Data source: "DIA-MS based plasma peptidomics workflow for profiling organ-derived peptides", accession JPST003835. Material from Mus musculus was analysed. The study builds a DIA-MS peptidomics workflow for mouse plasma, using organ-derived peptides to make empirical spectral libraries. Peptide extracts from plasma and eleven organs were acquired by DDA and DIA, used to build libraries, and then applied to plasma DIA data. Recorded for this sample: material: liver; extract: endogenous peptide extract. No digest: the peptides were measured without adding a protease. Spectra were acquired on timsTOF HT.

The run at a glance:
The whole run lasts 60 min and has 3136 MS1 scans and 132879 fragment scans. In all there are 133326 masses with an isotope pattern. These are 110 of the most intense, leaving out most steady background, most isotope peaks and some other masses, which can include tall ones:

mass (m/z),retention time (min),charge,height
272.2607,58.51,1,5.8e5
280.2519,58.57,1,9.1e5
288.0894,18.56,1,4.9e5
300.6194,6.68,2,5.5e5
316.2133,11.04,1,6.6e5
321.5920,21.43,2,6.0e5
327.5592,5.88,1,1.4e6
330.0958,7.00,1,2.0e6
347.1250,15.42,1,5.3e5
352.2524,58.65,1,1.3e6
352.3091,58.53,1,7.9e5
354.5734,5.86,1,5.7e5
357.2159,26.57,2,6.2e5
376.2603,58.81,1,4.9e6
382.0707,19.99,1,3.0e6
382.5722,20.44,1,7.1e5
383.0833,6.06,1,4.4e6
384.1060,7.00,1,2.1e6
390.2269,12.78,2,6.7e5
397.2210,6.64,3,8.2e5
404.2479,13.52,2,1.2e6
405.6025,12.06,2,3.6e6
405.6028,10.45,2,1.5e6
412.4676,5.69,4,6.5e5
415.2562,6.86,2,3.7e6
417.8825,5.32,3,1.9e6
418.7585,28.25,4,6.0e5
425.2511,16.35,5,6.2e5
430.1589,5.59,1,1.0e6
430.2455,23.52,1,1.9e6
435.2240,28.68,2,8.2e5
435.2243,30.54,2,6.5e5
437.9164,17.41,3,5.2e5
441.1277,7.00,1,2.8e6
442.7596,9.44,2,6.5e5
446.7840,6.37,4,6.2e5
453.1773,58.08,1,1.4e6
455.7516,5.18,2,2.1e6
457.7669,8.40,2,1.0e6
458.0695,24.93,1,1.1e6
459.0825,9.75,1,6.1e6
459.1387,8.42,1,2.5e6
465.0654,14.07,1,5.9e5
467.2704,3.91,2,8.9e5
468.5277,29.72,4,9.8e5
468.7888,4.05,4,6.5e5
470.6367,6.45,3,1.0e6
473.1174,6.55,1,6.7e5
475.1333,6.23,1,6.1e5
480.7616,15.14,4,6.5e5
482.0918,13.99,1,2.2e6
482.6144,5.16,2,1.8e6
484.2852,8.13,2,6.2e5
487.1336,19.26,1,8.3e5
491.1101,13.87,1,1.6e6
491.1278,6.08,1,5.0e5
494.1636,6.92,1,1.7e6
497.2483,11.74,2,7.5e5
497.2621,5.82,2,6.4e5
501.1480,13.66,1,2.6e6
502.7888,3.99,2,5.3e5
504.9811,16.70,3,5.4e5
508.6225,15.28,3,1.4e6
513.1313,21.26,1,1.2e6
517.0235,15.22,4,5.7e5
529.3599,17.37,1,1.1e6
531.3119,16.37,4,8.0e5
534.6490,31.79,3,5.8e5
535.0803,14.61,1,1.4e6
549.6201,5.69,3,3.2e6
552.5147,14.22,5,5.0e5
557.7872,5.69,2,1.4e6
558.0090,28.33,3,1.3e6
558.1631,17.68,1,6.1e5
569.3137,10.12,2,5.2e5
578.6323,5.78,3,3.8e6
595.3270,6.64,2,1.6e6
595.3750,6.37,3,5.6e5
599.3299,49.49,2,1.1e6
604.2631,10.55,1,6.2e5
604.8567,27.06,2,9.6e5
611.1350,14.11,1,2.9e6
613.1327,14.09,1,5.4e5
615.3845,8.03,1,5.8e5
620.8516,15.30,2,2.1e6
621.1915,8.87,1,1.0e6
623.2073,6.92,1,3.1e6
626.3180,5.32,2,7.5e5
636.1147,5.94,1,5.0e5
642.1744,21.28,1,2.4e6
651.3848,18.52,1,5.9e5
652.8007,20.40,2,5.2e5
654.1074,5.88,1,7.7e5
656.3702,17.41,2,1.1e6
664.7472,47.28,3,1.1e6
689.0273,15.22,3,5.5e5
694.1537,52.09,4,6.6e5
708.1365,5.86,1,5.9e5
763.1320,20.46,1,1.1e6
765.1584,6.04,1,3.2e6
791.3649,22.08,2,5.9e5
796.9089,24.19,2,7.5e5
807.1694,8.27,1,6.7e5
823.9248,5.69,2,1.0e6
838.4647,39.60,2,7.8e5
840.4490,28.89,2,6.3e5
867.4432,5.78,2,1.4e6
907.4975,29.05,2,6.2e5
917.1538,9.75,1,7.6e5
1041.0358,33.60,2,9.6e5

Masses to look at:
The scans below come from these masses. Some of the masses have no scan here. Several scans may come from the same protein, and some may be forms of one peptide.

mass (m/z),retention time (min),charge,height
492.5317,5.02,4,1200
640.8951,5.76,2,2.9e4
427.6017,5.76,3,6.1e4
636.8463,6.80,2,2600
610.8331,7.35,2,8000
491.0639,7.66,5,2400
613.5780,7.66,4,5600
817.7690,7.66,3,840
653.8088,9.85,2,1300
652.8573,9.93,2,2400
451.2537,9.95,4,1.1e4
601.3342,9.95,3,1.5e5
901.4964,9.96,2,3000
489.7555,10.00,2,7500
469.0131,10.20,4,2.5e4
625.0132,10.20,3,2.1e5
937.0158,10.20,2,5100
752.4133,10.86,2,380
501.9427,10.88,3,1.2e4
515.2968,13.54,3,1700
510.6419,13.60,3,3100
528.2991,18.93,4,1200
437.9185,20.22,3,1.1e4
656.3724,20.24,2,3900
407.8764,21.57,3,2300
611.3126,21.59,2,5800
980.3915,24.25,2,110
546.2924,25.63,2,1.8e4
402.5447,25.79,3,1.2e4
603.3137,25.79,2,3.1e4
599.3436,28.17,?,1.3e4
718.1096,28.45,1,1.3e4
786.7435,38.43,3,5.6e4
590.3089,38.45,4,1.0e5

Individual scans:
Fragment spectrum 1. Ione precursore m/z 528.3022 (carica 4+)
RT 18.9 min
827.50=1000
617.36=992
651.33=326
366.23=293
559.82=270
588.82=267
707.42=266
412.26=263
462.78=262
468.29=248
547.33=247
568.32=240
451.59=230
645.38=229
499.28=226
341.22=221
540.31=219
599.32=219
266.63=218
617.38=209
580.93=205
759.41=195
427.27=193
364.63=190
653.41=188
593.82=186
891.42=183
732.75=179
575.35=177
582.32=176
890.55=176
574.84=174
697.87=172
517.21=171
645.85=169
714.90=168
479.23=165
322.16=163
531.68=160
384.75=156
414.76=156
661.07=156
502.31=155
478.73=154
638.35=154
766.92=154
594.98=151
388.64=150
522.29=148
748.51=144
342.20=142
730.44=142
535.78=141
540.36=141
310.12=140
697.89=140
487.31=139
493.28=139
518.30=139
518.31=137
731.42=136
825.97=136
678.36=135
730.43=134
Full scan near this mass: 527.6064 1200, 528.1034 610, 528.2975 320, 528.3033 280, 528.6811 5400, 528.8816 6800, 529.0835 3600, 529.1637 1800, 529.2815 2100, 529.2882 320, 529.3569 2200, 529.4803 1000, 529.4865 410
Fragment ions:
  518.30 y4
  617.36 y5 +V
  730.44 y6 +I
  827.50 y7 +P
  588.82 y10^2 +PDH
  645.85 y11^2 +N
  766.92 y13^2 +EI
  594.98 y15^3 +HL
  707.42 b6
  342.20 IVE internal
  493.28 HLEI internal
  540.31 PIVET internal
Suggested sequence: AKKHLEINPDHPIVETLR
How sure: 99%

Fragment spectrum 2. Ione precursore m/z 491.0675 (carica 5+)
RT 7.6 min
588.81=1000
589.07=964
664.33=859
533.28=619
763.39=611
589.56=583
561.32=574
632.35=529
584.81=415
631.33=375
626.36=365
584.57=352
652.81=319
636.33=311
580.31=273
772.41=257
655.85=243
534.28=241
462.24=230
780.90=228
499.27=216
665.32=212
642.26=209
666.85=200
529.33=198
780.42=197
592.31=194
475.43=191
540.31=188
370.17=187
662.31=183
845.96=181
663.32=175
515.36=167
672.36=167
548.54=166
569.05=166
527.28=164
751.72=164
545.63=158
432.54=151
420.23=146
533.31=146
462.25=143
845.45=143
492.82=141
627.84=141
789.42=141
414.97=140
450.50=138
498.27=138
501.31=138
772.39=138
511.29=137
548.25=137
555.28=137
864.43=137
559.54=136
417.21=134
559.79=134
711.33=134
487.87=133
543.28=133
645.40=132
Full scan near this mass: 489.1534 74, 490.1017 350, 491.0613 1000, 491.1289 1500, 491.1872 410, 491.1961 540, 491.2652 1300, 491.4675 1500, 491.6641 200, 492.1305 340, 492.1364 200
Fragment ions:
  370.17 y3 +HDV
  498.27 y4 +K
  626.36 y5 +K
  789.42 y6 +Y
  780.90 y13^2
  561.32 b5
  632.35 b6 +A
  763.39 b7 +M
  711.33 b13^2
  772.39 y6-NH3
Suggested sequence: VARYAAMKEGSQEKIYKKHDV
How sure: 90%

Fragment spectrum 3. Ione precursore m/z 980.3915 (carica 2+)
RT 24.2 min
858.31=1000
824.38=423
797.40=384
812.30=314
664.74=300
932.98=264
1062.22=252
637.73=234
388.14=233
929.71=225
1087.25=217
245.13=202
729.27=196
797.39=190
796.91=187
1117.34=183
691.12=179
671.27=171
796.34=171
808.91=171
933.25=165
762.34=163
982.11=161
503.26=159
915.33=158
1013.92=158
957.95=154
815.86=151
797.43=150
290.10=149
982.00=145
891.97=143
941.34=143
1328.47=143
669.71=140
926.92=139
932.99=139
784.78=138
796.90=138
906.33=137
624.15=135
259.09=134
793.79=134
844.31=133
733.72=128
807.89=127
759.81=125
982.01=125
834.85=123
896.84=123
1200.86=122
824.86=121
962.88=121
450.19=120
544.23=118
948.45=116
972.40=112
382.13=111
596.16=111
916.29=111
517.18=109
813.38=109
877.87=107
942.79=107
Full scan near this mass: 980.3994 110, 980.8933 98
Fragment ions:
  503.26 y4
  812.30 b7
  941.34 b8 +E
  1328.47 b11 +EEE
  664.74 b11^2
  729.27 b12^2 +E
  793.79 b13^2 +E
  858.31 b14^2 +E
  784.78 b13-H2O^2
  517.18 EEEE internal
Suggested sequence: HASEEEEEEEEEEELL
How sure: 90%

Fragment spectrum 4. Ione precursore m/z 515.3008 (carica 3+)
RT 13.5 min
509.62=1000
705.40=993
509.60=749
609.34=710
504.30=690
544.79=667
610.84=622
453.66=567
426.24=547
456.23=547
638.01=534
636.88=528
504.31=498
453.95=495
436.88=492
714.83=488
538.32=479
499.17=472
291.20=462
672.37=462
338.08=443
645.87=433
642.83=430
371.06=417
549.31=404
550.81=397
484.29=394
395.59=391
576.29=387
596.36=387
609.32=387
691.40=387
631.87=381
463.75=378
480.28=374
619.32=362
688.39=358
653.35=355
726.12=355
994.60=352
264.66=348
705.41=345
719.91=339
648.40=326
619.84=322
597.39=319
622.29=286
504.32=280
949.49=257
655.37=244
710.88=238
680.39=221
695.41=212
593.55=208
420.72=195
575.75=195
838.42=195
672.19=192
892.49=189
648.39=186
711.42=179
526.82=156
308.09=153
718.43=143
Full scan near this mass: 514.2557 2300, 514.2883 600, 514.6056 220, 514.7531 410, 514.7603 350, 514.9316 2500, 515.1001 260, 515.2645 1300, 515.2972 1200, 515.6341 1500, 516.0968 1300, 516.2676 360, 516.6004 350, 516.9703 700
Fragment ions:
  549.31 y4
  648.39 y5 +V
  705.40 y6 +G
  680.39 y11^2
  597.39 b5
  711.42 b6 +N
  688.39 y6-NH3
  619.84 b11-H2O^2
  509.62 prec-NH3^3
Suggested sequence: AIRQKNQGVNFLR
How sure: 99%

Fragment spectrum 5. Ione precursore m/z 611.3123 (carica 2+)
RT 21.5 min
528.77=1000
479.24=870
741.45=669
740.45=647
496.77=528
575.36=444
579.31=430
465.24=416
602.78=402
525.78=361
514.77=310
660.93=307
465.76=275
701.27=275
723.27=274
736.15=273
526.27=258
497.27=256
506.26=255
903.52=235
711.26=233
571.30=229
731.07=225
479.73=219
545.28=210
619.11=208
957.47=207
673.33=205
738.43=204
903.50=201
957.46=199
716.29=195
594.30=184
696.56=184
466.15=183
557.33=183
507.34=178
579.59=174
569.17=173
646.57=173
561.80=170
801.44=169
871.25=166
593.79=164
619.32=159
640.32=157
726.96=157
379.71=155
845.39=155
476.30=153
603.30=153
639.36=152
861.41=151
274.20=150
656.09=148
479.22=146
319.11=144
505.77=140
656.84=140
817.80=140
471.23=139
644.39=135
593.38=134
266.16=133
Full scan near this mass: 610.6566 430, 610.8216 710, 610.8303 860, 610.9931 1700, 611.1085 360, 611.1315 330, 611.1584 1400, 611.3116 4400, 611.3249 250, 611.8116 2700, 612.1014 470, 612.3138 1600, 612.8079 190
Fragment ions:
  740.45 y6
  903.50 y7 +Y
  525.78 y8^2 +M(+15.99)
  319.11 b3 +NGM(+15.99)
  716.29 b6 +YPH
  957.46 b8 +KL
  479.24 b8^2
  528.77 b9^2 +V
  579.31 prec-CH4SO^2
  602.78 prec-NH3^2
  476.30 PHKL internal
Suggested sequence: NGM(+15.99)YPHKLVF
How sure: 99%

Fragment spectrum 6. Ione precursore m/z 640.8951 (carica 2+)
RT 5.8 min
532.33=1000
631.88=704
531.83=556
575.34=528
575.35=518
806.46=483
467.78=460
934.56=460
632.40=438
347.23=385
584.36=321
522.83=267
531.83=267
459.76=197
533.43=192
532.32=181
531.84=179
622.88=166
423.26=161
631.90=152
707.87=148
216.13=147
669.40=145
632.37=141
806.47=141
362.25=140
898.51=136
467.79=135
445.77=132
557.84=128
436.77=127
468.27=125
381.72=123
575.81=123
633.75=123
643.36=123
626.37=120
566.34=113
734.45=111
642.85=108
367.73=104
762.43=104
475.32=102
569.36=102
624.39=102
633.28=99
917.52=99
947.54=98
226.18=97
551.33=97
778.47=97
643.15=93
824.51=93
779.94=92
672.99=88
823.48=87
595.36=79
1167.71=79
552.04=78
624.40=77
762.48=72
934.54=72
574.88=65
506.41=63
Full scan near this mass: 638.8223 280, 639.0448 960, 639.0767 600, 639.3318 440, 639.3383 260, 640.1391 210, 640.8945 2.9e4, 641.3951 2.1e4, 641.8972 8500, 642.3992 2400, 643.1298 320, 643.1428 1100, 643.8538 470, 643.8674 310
Fragment ions:
  347.23 y3 +KSL
  475.32 y4 +K
  898.51 y8
  669.40 b6
  806.46 b7 +H
  934.56 b8 +K
  467.78 b8^2
  531.83 b9^2 +K
  575.35 b10^2 +S
  595.36 y5-NH3
  823.48 y7-H2O
  551.33 b5-NH3
  917.52 b8-NH3
  522.83 b9-H2O^2
  566.34 b10-H2O^2
  778.47 a7
  631.88 prec-H2O^2
  632.37 prec-NH3^2
Suggested sequence: RILGQTHKKSL
How sure: 99%

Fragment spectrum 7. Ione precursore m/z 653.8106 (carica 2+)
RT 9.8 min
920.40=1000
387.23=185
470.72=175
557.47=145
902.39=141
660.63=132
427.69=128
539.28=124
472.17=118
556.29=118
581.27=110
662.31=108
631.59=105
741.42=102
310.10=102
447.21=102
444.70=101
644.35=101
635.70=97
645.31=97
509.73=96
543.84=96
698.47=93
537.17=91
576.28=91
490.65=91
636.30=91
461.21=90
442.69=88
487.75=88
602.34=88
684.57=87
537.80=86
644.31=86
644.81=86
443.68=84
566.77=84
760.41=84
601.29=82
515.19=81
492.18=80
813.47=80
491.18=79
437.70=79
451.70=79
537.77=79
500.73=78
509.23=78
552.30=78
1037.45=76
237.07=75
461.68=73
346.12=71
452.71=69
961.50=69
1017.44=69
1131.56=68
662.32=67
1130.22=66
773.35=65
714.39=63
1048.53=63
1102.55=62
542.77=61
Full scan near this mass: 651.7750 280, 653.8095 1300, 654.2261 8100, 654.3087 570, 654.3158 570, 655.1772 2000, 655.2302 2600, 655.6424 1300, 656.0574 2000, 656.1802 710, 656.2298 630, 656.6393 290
Fragment ions:
  387.23 y4
  961.50 y10
  1048.53 y11 +S
  346.12 b3 +(+42.01)-SES
  920.40 b9
  1017.44 b10 +P
  509.23 b10^2
  601.29 b12^2 +LA
  472.17 b5-H2O
  902.39 b9-H2O
  451.70 b9-H2O^2
  644.81 prec-H2O^2
  509.73 b10^2+i
  645.31 prec-H2O^2+i
Suggested sequence: (+42.01)-SESGSKSSQPLAS
How sure: 90%

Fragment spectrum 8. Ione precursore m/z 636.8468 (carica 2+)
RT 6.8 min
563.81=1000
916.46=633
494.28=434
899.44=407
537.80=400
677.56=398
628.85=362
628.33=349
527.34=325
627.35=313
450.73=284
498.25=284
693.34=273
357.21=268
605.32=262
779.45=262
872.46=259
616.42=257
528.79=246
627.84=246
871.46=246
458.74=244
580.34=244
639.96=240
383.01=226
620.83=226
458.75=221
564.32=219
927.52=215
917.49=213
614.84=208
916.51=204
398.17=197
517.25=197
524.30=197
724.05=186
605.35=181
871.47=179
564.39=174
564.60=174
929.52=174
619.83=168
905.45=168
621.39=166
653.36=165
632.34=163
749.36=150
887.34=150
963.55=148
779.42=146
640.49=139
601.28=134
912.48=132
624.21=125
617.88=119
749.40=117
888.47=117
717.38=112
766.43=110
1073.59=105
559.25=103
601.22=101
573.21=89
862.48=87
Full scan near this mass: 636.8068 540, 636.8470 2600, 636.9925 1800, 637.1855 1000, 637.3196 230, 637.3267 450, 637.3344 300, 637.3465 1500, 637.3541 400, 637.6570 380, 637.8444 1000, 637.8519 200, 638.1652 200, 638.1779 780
Fragment ions:
  357.21 y3 +PLQ
  494.28 y4 +H
  749.40 y7 +PAS
  1073.59 y10 +PAR
  524.30 b5
  779.42 b8 +PAS
  916.46 b9 +H
  458.74 b9^2
  563.81 b11^2 +PL
  888.47 y8-NH3
  528.79 y10-NH3^2
  899.44 b9-NH3
  498.25 b10-H2O^2
  627.84 prec-H2O^2
  628.33 prec-NH3^2
Suggested sequence: QAPARPASHPLQ
How sure: 90%

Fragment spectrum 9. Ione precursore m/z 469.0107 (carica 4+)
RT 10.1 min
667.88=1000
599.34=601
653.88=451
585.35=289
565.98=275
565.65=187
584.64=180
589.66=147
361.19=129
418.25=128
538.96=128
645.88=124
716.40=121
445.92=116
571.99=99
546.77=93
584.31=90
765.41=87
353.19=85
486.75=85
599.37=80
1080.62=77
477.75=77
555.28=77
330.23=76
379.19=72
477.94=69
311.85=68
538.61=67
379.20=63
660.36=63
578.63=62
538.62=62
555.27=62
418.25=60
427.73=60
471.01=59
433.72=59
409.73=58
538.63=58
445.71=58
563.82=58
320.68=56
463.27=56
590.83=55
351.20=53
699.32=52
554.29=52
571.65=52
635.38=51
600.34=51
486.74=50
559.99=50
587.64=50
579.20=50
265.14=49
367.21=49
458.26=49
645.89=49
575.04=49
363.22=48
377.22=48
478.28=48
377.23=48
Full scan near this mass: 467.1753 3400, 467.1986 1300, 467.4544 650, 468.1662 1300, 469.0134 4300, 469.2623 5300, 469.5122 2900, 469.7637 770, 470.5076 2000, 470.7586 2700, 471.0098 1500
Fragment ions:
  555.28 y12^2
  418.25 b8^2
  563.82 b11^2 +PPP
  599.34 b12^2 +A
  667.88 b13^2 +H
  716.40 b14^2 +P
  477.94 b14^3
  571.65 b17^3 +PPS
  409.73 b8-NH3^2
  458.26 b9-NH3^2
  590.83 b12-NH3^2
  571.99 b17^3+i
Suggested sequence: ARPVSRPAPPPAHPPPSAA
How sure: 90%

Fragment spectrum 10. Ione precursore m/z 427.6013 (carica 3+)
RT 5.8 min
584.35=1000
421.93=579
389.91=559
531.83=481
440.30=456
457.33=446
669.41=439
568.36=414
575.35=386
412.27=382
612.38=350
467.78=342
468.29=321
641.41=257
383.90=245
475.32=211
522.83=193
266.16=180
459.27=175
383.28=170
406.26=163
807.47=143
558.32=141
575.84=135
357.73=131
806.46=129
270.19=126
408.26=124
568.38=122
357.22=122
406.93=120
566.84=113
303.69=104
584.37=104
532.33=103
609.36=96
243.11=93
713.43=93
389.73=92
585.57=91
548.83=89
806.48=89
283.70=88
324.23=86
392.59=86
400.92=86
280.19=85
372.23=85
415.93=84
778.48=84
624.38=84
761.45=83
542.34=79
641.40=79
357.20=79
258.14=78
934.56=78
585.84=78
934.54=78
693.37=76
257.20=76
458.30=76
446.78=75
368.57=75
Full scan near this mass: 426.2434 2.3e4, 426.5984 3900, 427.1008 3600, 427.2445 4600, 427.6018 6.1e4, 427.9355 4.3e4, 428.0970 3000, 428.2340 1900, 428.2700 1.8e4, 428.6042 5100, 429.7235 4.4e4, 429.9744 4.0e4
The same neutral mass as scan 6, at another charge and at about the same time. Recurring here: that scan's b6, b7, b8, b8^2, b9^2, b10^2 and y4.
Fragment ions:
  475.32 y4
  612.38 y5 +H
  713.43 y6 +T
  357.22 y6^2
  270.19 b2 +RI
  383.28 b3 +L
  440.30 b4 +G
  568.36 b5 +Q
  669.41 b6 +T
  806.46 b7 +H
  934.56 b8 +K
  467.78 b8^2
  531.83 b9^2 +K
  575.35 b10^2 +S
  458.30 y4-NH3
  459.27 b8-NH3^2
  522.83 b9-H2O^2
  566.84 b10-NH3^2
  641.41 a6
  421.93 prec-NH3^3
  257.20 KK internal
  266.16 HK internal
Suggested sequence: RILGQTHKKSL
How sure: 99%

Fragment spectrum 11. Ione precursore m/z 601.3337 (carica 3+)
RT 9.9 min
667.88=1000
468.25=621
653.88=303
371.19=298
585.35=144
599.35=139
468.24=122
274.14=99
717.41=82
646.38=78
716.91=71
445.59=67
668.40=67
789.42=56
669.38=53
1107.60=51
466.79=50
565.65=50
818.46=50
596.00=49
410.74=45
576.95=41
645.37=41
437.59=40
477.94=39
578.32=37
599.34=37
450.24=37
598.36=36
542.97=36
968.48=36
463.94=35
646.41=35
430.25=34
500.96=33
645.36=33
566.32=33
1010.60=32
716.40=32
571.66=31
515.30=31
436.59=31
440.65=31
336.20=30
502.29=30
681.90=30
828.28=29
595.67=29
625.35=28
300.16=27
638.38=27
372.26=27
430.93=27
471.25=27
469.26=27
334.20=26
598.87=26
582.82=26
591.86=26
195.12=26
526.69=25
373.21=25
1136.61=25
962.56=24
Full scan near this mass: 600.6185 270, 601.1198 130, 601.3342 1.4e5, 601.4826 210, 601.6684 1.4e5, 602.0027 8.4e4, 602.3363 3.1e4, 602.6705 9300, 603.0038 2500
Relative to scan 9, the neutral mass is about 71.03 Da lighter. The peaks in common include scan 9's b12^2, b13^2 and b14^2.
Fragment ions:
  274.14 y3 +PSA
  371.19 y4 +P
  468.25 y5 +P
  334.20 b6^2
  515.30 b10^2
  599.35 b12^2 +PA
  667.88 b13^2 +H
  716.40 b14^2 +P
  450.24 y5-H2O
  818.46 b8-NH3
Suggested sequence: ARPVSRPAPPPAHPPPSA
How sure: 90%

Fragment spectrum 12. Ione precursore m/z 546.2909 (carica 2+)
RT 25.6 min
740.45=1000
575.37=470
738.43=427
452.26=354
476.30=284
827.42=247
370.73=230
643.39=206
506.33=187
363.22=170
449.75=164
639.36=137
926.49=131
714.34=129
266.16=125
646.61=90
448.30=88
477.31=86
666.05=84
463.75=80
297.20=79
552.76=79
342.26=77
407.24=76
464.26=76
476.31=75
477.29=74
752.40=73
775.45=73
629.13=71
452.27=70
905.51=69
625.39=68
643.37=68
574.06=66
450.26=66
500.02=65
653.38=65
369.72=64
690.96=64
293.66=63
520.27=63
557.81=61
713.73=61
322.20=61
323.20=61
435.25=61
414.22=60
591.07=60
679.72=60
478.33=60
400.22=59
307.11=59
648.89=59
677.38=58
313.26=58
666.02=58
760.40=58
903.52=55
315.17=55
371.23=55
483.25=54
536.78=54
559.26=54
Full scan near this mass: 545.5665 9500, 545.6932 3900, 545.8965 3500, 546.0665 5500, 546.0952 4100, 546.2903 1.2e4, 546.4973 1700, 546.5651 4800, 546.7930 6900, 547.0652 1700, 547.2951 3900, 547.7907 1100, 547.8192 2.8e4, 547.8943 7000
Relative to scan 5, the neutral mass is about 130.04 Da lighter. Recurring here: scan 5's y6. Shifted by that mass, divided by the ion's charge: scan 5's b8 to 827.42 (b7 here), b8^2 to 414.22 (b7^2 here), b9^2 to 463.75 (b8^2 here).
Fragment ions:
  506.33 y4
  643.39 y5 +H
  322.20 y5^2
  740.45 y6 +P
  370.73 y6^2
  452.26 y7^2 +Y
  714.34 b6
  827.42 b7 +L
  414.22 b7^2
  926.49 b8 +V
  463.75 b8^2
  363.22 PHK internal
  476.30 PHKL internal
  575.37 PHKLV internal
Suggested sequence: GMYPHKLVF
How sure: 99%

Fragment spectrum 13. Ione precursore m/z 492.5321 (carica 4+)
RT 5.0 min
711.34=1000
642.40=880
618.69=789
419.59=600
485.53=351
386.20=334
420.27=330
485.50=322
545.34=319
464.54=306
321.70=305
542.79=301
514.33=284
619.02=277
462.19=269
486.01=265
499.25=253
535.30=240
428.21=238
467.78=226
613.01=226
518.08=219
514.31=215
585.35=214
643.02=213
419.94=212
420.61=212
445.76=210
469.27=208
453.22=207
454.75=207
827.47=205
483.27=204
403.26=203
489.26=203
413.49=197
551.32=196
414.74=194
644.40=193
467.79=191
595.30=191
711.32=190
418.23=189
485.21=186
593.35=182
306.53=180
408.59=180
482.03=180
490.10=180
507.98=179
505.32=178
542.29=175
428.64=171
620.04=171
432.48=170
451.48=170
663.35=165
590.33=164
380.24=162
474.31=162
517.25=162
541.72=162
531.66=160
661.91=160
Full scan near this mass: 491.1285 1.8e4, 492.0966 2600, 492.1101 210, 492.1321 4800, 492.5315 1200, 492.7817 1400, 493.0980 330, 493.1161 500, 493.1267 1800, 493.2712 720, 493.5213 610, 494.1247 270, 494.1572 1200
Fragment ions:
  403.26 y4
  474.31 y5 +A
  545.34 y6 +A
  642.40 y7 +P
  321.70 y7^2
  419.59 y12^3
  618.69 y18^3
  428.21 b4
  499.25 b5 +A
  711.34 b7 +PD
  663.35 b12^2
  386.20 GEKA internal
Suggested sequence: (+42.01)-AGEKAPDTKEKKPAAKKAG
How sure: 90%

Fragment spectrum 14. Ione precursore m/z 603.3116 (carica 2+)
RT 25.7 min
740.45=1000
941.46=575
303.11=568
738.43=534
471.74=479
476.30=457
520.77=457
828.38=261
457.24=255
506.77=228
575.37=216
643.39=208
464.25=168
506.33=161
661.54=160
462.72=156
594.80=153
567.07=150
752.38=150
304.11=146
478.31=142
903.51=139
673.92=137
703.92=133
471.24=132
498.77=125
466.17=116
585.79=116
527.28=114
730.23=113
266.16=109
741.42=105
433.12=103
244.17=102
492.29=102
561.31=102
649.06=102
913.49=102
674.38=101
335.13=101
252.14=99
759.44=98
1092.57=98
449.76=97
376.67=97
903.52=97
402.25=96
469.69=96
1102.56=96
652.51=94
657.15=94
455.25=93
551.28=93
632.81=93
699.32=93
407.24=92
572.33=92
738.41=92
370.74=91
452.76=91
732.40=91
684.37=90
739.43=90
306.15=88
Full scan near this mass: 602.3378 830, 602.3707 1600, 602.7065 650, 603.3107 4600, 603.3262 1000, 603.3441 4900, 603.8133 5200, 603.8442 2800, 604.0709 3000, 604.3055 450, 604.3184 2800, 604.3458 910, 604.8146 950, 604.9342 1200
Against scan 5, the neutral mass is about 16.00 Da lighter. Shared peaks include that scan's y6 and y7. Shifted by that mass, divided by the ion's charge: that scan's b3 to 303.11, b8 to 941.46, b8^2 to 471.24, b9^2 to 520.77.
Fragment ions:
  506.33 y4
  643.39 y5 +H
  740.45 y6 +P
  903.51 y7 +Y
  303.11 b3 +NGM
  466.17 b4 +Y
  828.38 b7 +PHK
  941.46 b8 +L
  471.24 b8^2
  520.77 b9^2 +V
  462.72 b8-NH3^2
  594.80 prec-NH3^2
  476.30 PHKL internal
  478.31 HKLV internal
  575.37 PHKLV internal
Suggested sequence: NGMYPHKLVF
How sure: 99%

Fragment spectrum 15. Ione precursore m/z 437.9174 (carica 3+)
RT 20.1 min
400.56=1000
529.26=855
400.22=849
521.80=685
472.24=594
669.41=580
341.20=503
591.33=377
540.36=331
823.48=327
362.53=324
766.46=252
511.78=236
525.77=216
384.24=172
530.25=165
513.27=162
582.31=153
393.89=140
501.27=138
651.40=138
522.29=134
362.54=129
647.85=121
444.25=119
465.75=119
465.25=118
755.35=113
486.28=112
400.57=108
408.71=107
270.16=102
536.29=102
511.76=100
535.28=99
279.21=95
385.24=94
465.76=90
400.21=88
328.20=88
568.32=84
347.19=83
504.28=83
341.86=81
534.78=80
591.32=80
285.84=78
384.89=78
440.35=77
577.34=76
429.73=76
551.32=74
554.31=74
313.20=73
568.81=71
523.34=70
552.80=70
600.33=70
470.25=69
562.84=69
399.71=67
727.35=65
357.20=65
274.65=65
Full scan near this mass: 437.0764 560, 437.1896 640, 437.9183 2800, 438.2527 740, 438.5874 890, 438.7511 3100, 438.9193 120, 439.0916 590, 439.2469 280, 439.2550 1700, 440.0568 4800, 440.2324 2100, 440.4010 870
Fragment ions:
  486.28 y8^2
  521.80 y9^2 +A
  270.16 b2 +(+42.01)-AR
  341.20 b3 +A
  472.24 b4 +M
  529.26 b5 +G
  755.35 b7 +PE
  540.36 y4-NH3
  669.41 y5-NH3
  766.46 y6-NH3
  823.48 y7-NH3
  591.33 y10-NH3^2
  525.77 b9-NH3^2
  582.31 b10-NH3^2
  313.20 a3
  501.27 a5
Suggested sequence: (+42.01)-ARAMGPERRLL
How sure: 99%

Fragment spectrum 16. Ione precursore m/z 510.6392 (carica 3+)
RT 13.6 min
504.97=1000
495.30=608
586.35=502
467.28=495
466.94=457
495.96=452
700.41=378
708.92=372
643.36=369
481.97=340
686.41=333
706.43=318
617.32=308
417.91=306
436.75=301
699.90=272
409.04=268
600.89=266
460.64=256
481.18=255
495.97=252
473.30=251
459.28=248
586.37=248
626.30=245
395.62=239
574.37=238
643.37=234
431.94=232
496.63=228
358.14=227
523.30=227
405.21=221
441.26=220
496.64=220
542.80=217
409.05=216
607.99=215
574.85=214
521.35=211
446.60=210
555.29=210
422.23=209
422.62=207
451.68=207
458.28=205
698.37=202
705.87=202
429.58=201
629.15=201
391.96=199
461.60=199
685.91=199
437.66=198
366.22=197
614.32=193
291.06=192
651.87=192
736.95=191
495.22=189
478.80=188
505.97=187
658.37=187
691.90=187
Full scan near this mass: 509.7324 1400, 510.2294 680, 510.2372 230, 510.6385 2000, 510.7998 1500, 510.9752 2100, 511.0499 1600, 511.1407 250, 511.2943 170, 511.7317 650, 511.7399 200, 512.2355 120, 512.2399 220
Fragment ions:
  574.37 y5
  600.89 y10^2
  614.32 b5
  422.23 b7^2 +TK
  586.35 b10^2 +LSK
  643.37 b11^2 +N
  699.90 b12^2 +L
  700.41 y12-NH3^2
  504.97 prec-NH3^3
Suggested sequence: (+42.01)-ASERKTKLSKNLL
How sure: 95%

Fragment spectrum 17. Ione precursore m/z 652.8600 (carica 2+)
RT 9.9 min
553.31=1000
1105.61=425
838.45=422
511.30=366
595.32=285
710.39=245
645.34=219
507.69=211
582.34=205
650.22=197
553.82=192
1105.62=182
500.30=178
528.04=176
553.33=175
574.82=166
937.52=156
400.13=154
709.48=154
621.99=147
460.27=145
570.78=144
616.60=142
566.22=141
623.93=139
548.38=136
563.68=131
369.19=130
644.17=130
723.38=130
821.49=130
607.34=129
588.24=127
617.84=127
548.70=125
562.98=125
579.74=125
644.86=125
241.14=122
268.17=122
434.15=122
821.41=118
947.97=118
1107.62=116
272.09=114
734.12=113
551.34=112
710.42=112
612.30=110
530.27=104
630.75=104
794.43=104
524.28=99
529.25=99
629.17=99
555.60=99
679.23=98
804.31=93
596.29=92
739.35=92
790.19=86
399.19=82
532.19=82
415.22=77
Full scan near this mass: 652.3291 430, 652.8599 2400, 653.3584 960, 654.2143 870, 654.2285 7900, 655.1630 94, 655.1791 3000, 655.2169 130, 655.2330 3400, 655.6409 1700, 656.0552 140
Fragment ions:
  511.30 y5
  582.34 y6 +A
  710.39 y7 +Q
  838.45 y8 +Q
  937.52 y9 +V
  1105.61 y11 +PA
  553.31 y11^2
  595.32 b6
  723.38 b7 +Q
  794.43 b8 +A
  268.17 PAV internal
  524.28 PAVQQ internal
Suggested sequence: AQPAVQQAPARPA
How sure: 99%

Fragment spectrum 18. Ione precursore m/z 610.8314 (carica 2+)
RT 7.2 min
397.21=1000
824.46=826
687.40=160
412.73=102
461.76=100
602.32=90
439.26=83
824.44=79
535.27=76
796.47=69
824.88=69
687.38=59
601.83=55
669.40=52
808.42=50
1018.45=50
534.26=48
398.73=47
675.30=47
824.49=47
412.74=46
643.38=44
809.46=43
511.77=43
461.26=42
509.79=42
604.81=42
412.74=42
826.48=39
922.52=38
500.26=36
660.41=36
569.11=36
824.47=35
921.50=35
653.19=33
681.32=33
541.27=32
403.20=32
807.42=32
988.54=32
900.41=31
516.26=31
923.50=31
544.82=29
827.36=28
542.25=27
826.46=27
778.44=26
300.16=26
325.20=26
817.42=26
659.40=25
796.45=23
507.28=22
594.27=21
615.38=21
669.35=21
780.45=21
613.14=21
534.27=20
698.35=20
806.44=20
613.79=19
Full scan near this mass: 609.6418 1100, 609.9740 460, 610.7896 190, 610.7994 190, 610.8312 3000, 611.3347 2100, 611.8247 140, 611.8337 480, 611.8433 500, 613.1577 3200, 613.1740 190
Fragment ions:
  300.16 y3 +PPS
  397.21 y4 +P
  534.27 y5 +H
  325.20 b3 +RPA
  687.40 b7
  824.46 b8 +H
  412.73 b8^2
  921.50 b9 +P
  461.26 b9^2
  509.79 b10^2 +P
  516.26 y5-H2O
  669.40 b7-H2O
  806.44 b8-H2O
  807.42 b8-NH3
  659.40 a7
  796.47 a8
  601.83 prec-H2O^2
  602.32 prec-NH3^2
  500.26 PPPAH internal
Suggested sequence: RPAPPPAHPPPS
How sure: 90%

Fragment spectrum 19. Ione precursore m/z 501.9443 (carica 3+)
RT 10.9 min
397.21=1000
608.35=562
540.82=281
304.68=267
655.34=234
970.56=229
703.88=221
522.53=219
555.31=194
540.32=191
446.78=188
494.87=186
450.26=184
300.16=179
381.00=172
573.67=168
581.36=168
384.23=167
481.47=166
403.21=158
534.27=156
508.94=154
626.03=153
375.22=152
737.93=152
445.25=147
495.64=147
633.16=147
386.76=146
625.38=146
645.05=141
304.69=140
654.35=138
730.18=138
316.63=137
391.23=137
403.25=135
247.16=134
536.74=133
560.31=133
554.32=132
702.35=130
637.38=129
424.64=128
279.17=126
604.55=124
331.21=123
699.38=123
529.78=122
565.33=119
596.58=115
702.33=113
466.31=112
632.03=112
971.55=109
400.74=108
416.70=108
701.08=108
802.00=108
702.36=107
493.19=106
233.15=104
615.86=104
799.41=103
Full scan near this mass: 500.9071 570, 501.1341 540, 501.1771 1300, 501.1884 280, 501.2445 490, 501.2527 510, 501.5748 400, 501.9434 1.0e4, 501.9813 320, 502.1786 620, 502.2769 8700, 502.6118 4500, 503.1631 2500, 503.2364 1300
Compared with scan 18, the neutral mass is about 283.16 Da heavier. The peaks in common include that scan's y3, y4 and y5. Shifted by that mass, divided by the ion's charge: that scan's b3 to 608.35 (b6 here), b7 to 970.56 (b10 here), b8^2 to 554.32 (b11^2 here).
Fragment ions:
  300.16 y3 +PPS
  397.21 y4 +P
  534.27 y5 +H
  702.36 y7 +PA
  799.41 y8 +P
  654.35 y13^2
  703.88 y14^2 +V
  608.35 b6
  304.68 b6^2
  450.26 b9^2 +PPP
  970.56 b10 +A
  554.32 b11^2 +H
  403.21 PPAH internal
Suggested sequence: PVSRPAPPPAHPPPS
How sure: 99%

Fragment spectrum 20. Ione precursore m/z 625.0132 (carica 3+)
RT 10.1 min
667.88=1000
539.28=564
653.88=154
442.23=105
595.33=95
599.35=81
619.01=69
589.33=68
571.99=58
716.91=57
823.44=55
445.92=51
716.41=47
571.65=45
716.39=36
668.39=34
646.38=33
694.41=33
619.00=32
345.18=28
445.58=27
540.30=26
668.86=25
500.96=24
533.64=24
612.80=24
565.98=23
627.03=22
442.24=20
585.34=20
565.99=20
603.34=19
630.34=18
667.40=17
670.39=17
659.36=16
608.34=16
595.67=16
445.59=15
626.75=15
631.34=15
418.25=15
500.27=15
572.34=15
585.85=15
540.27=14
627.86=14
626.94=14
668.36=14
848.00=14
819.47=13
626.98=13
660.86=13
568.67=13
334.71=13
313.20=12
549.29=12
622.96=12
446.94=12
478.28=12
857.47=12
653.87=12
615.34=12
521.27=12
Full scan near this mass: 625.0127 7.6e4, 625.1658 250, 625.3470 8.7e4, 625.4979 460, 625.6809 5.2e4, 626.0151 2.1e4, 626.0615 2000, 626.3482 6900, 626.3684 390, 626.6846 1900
Same neutral mass as scan 9, in a different charge state and at about the same time. Shared peaks include that scan's b8^2, b12^2, b13^2 and b14^2.
Fragment ions:
  345.18 y4
  442.23 y5 +P
  539.28 y6 +P
  823.44 y17^2
  667.40 b6
  418.25 b8^2 +PA
  599.35 b12^2
  667.88 b13^2 +H
  716.41 b14^2 +P
  521.27 y6-H2O
  659.36 b13-NH3^2
  619.01 prec-H2O^3
  500.27 PPPAH internal
  716.91 b14^2+i
Suggested sequence: ARPVSRPAPPPAHPPPSAA
How sure: 90%

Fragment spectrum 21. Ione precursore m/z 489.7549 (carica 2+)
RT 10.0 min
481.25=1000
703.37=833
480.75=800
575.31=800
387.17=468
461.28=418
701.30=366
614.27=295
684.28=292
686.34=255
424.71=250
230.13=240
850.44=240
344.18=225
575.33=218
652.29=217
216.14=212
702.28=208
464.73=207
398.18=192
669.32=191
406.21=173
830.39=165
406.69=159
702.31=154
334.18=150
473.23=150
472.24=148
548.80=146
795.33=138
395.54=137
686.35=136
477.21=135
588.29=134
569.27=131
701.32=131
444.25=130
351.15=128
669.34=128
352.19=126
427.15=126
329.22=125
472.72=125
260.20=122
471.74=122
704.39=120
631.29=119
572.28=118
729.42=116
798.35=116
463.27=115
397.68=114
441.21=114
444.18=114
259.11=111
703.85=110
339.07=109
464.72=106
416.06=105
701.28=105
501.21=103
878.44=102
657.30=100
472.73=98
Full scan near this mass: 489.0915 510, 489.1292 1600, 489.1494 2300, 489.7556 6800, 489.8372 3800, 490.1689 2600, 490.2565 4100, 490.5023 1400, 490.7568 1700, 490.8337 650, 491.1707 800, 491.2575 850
Fragment ions:
  260.20 y2 +KL
  461.28 y4 +NS
  575.31 y5 +N
  703.37 y6 +Q
  352.19 y6^2
  850.44 y7 +F
  329.22 y3-H2O
  444.25 y4-NH3
  686.34 y6-NH3
  387.17 b3-NH3
  501.21 b4-NH3
  614.27 b5-H2O
  701.30 b6-H2O
  702.28 b6-NH3
  480.75 prec-H2O^2
  444.18 QNNS internal
Suggested sequence: QFQNNSKL
How sure: 99%

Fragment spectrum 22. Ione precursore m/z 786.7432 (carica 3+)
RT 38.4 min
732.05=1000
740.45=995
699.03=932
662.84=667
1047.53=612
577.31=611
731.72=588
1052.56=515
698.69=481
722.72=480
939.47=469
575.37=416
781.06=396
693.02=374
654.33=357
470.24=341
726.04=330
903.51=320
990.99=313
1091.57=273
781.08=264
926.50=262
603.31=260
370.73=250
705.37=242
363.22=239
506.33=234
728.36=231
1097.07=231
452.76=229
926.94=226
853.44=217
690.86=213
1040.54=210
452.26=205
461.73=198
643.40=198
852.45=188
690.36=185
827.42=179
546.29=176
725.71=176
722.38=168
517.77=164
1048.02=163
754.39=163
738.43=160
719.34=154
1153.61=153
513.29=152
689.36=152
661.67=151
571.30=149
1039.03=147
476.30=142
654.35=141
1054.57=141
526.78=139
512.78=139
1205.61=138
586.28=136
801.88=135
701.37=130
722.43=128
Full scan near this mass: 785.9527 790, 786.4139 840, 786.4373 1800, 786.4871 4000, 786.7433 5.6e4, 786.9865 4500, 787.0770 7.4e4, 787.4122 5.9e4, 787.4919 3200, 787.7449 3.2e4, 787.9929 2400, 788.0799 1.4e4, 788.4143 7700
Relative to scan 14, this peptide measures about 1152.60 Da heavier. Shared peaks include scan 14's y4, y5, y6 and y7. Moved by the same mass, divided by the ion's charge: that scan's b8^2 to 1047.53 (b18^2 here), b9^2 to 1097.07 (b19^2 here).
Fragment ions:
  506.33 y4
  643.40 y5 +H
  740.45 y6 +P
  370.73 y6^2
  903.51 y7 +Y
  452.26 y7^2
  517.77 y8^2 +M
  1091.57 y9 +G
  546.29 y9^2
  1205.61 y10 +N
  603.31 y10^2
  827.42 y14^2
  577.31 b5
  705.37 b6 +Q
  852.45 b7 +F
  939.47 b8 +S
  470.24 b8^2
  1052.56 b9 +L
  526.78 b9^2
  1153.61 b10 +T
  662.84 b12^2 +NG
  728.36 b13^2 +M
  926.94 b16^2 +YPH
  990.99 b17^2 +K
  1047.53 b18^2 +L
  1097.07 b19^2 +V
  701.37 y12-H2O^2
  461.73 b8-NH3^2
  654.33 b12-NH3^2
  719.34 b13-H2O^2
  1039.03 b18-NH3^2
  781.06 prec-NH3^3
  363.22 PHK internal
  575.37 PHKLV internal
  452.76 y7^2+i
Suggested sequence: GYLRSQFSLTNGMYPHKLVF
How sure: 99%

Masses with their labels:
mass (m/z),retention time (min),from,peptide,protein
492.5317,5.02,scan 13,(+42.01)-AGEKAPDTKEKKPAAKKAG,Rpl6
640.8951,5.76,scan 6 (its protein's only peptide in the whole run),RILGQTHKKSL,G6pc1 (rests on one peptide)
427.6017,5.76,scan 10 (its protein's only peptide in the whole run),RILGQTHKKSL,G6pc1 (rests on one peptide)
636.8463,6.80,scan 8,QAPARPASHPLQ,Chchd10
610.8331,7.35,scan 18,RPAPPPAHPPPS,Chchd10
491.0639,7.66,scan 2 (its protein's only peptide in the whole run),VARYAAMKEGSQEKIYKKHDV,Mmab (rests on one peptide)
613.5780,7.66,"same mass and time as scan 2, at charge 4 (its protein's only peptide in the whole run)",VARYAAMKEGSQEKIYKKHDV,Mmab (rests on one peptide)
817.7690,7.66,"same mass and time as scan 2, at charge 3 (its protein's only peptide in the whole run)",VARYAAMKEGSQEKIYKKHDV,Mmab (rests on one peptide)
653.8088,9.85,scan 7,(+42.01)-SESGSKSSQPLAS,Hmga1
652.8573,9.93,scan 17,AQPAVQQAPARPA,Chchd10
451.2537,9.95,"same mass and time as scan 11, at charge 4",ARPVSRPAPPPAHPPPSA,Chchd10
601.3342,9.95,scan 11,ARPVSRPAPPPAHPPPSA,Chchd10
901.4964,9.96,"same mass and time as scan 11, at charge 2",ARPVSRPAPPPAHPPPSA,Chchd10
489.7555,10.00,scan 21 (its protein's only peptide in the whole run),QFQNNSKL,Mlycd (rests on one peptide)
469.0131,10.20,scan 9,ARPVSRPAPPPAHPPPSAA,Chchd10
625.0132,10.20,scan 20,ARPVSRPAPPPAHPPPSAA,Chchd10
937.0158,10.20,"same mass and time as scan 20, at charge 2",ARPVSRPAPPPAHPPPSAA,Chchd10
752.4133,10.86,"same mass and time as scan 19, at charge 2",PVSRPAPPPAHPPPS,Chchd10
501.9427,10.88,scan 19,PVSRPAPPPAHPPPS,Chchd10
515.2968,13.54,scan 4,AIRQKNQGVNFLR,Chmp1b1
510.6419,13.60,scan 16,(+42.01)-ASERKTKLSKNLL,Mphosph6
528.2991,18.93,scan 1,AKKHLEINPDHPIVETLR,Hsp90ab1
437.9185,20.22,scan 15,(+42.01)-ARAMGPERRLL,Aspg
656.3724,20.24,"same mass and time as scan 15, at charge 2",(+42.01)-ARAMGPERRLL,Aspg
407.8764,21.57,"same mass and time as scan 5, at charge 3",NGM(+15.99)YPHKLVF,Rpl6
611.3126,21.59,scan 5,NGM(+15.99)YPHKLVF,Rpl6
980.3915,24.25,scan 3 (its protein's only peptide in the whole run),HASEEEEEEEEEEELL,Mterf4 (rests on one peptide)
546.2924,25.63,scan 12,GMYPHKLVF,Rpl6
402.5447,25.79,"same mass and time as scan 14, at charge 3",NGMYPHKLVF,Rpl6
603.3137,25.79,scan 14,NGMYPHKLVF,Rpl6
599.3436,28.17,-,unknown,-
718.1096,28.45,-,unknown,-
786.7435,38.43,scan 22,GYLRSQFSLTNGMYPHKLVF,Rpl6
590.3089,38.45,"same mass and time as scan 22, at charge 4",GYLRSQFSLTNGMYPHKLVF,Rpl6

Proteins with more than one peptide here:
- Scans 5, 12, 13, 14 and 22: 4 peptides of Large ribosomal subunit protein eL6 (Rpl6, P47911). These scans cover residues 2-20 and 277-296 of its 296 residues.
- Scans 8, 9, 11, 17, 18, 19 and 20: 6 peptides of Coiled-coil-helix-coiled-coil-helix domain containing 10 (Chchd10, Q7TNL9). These scans cover residues 10-28 and 77-94 of its 138 residues.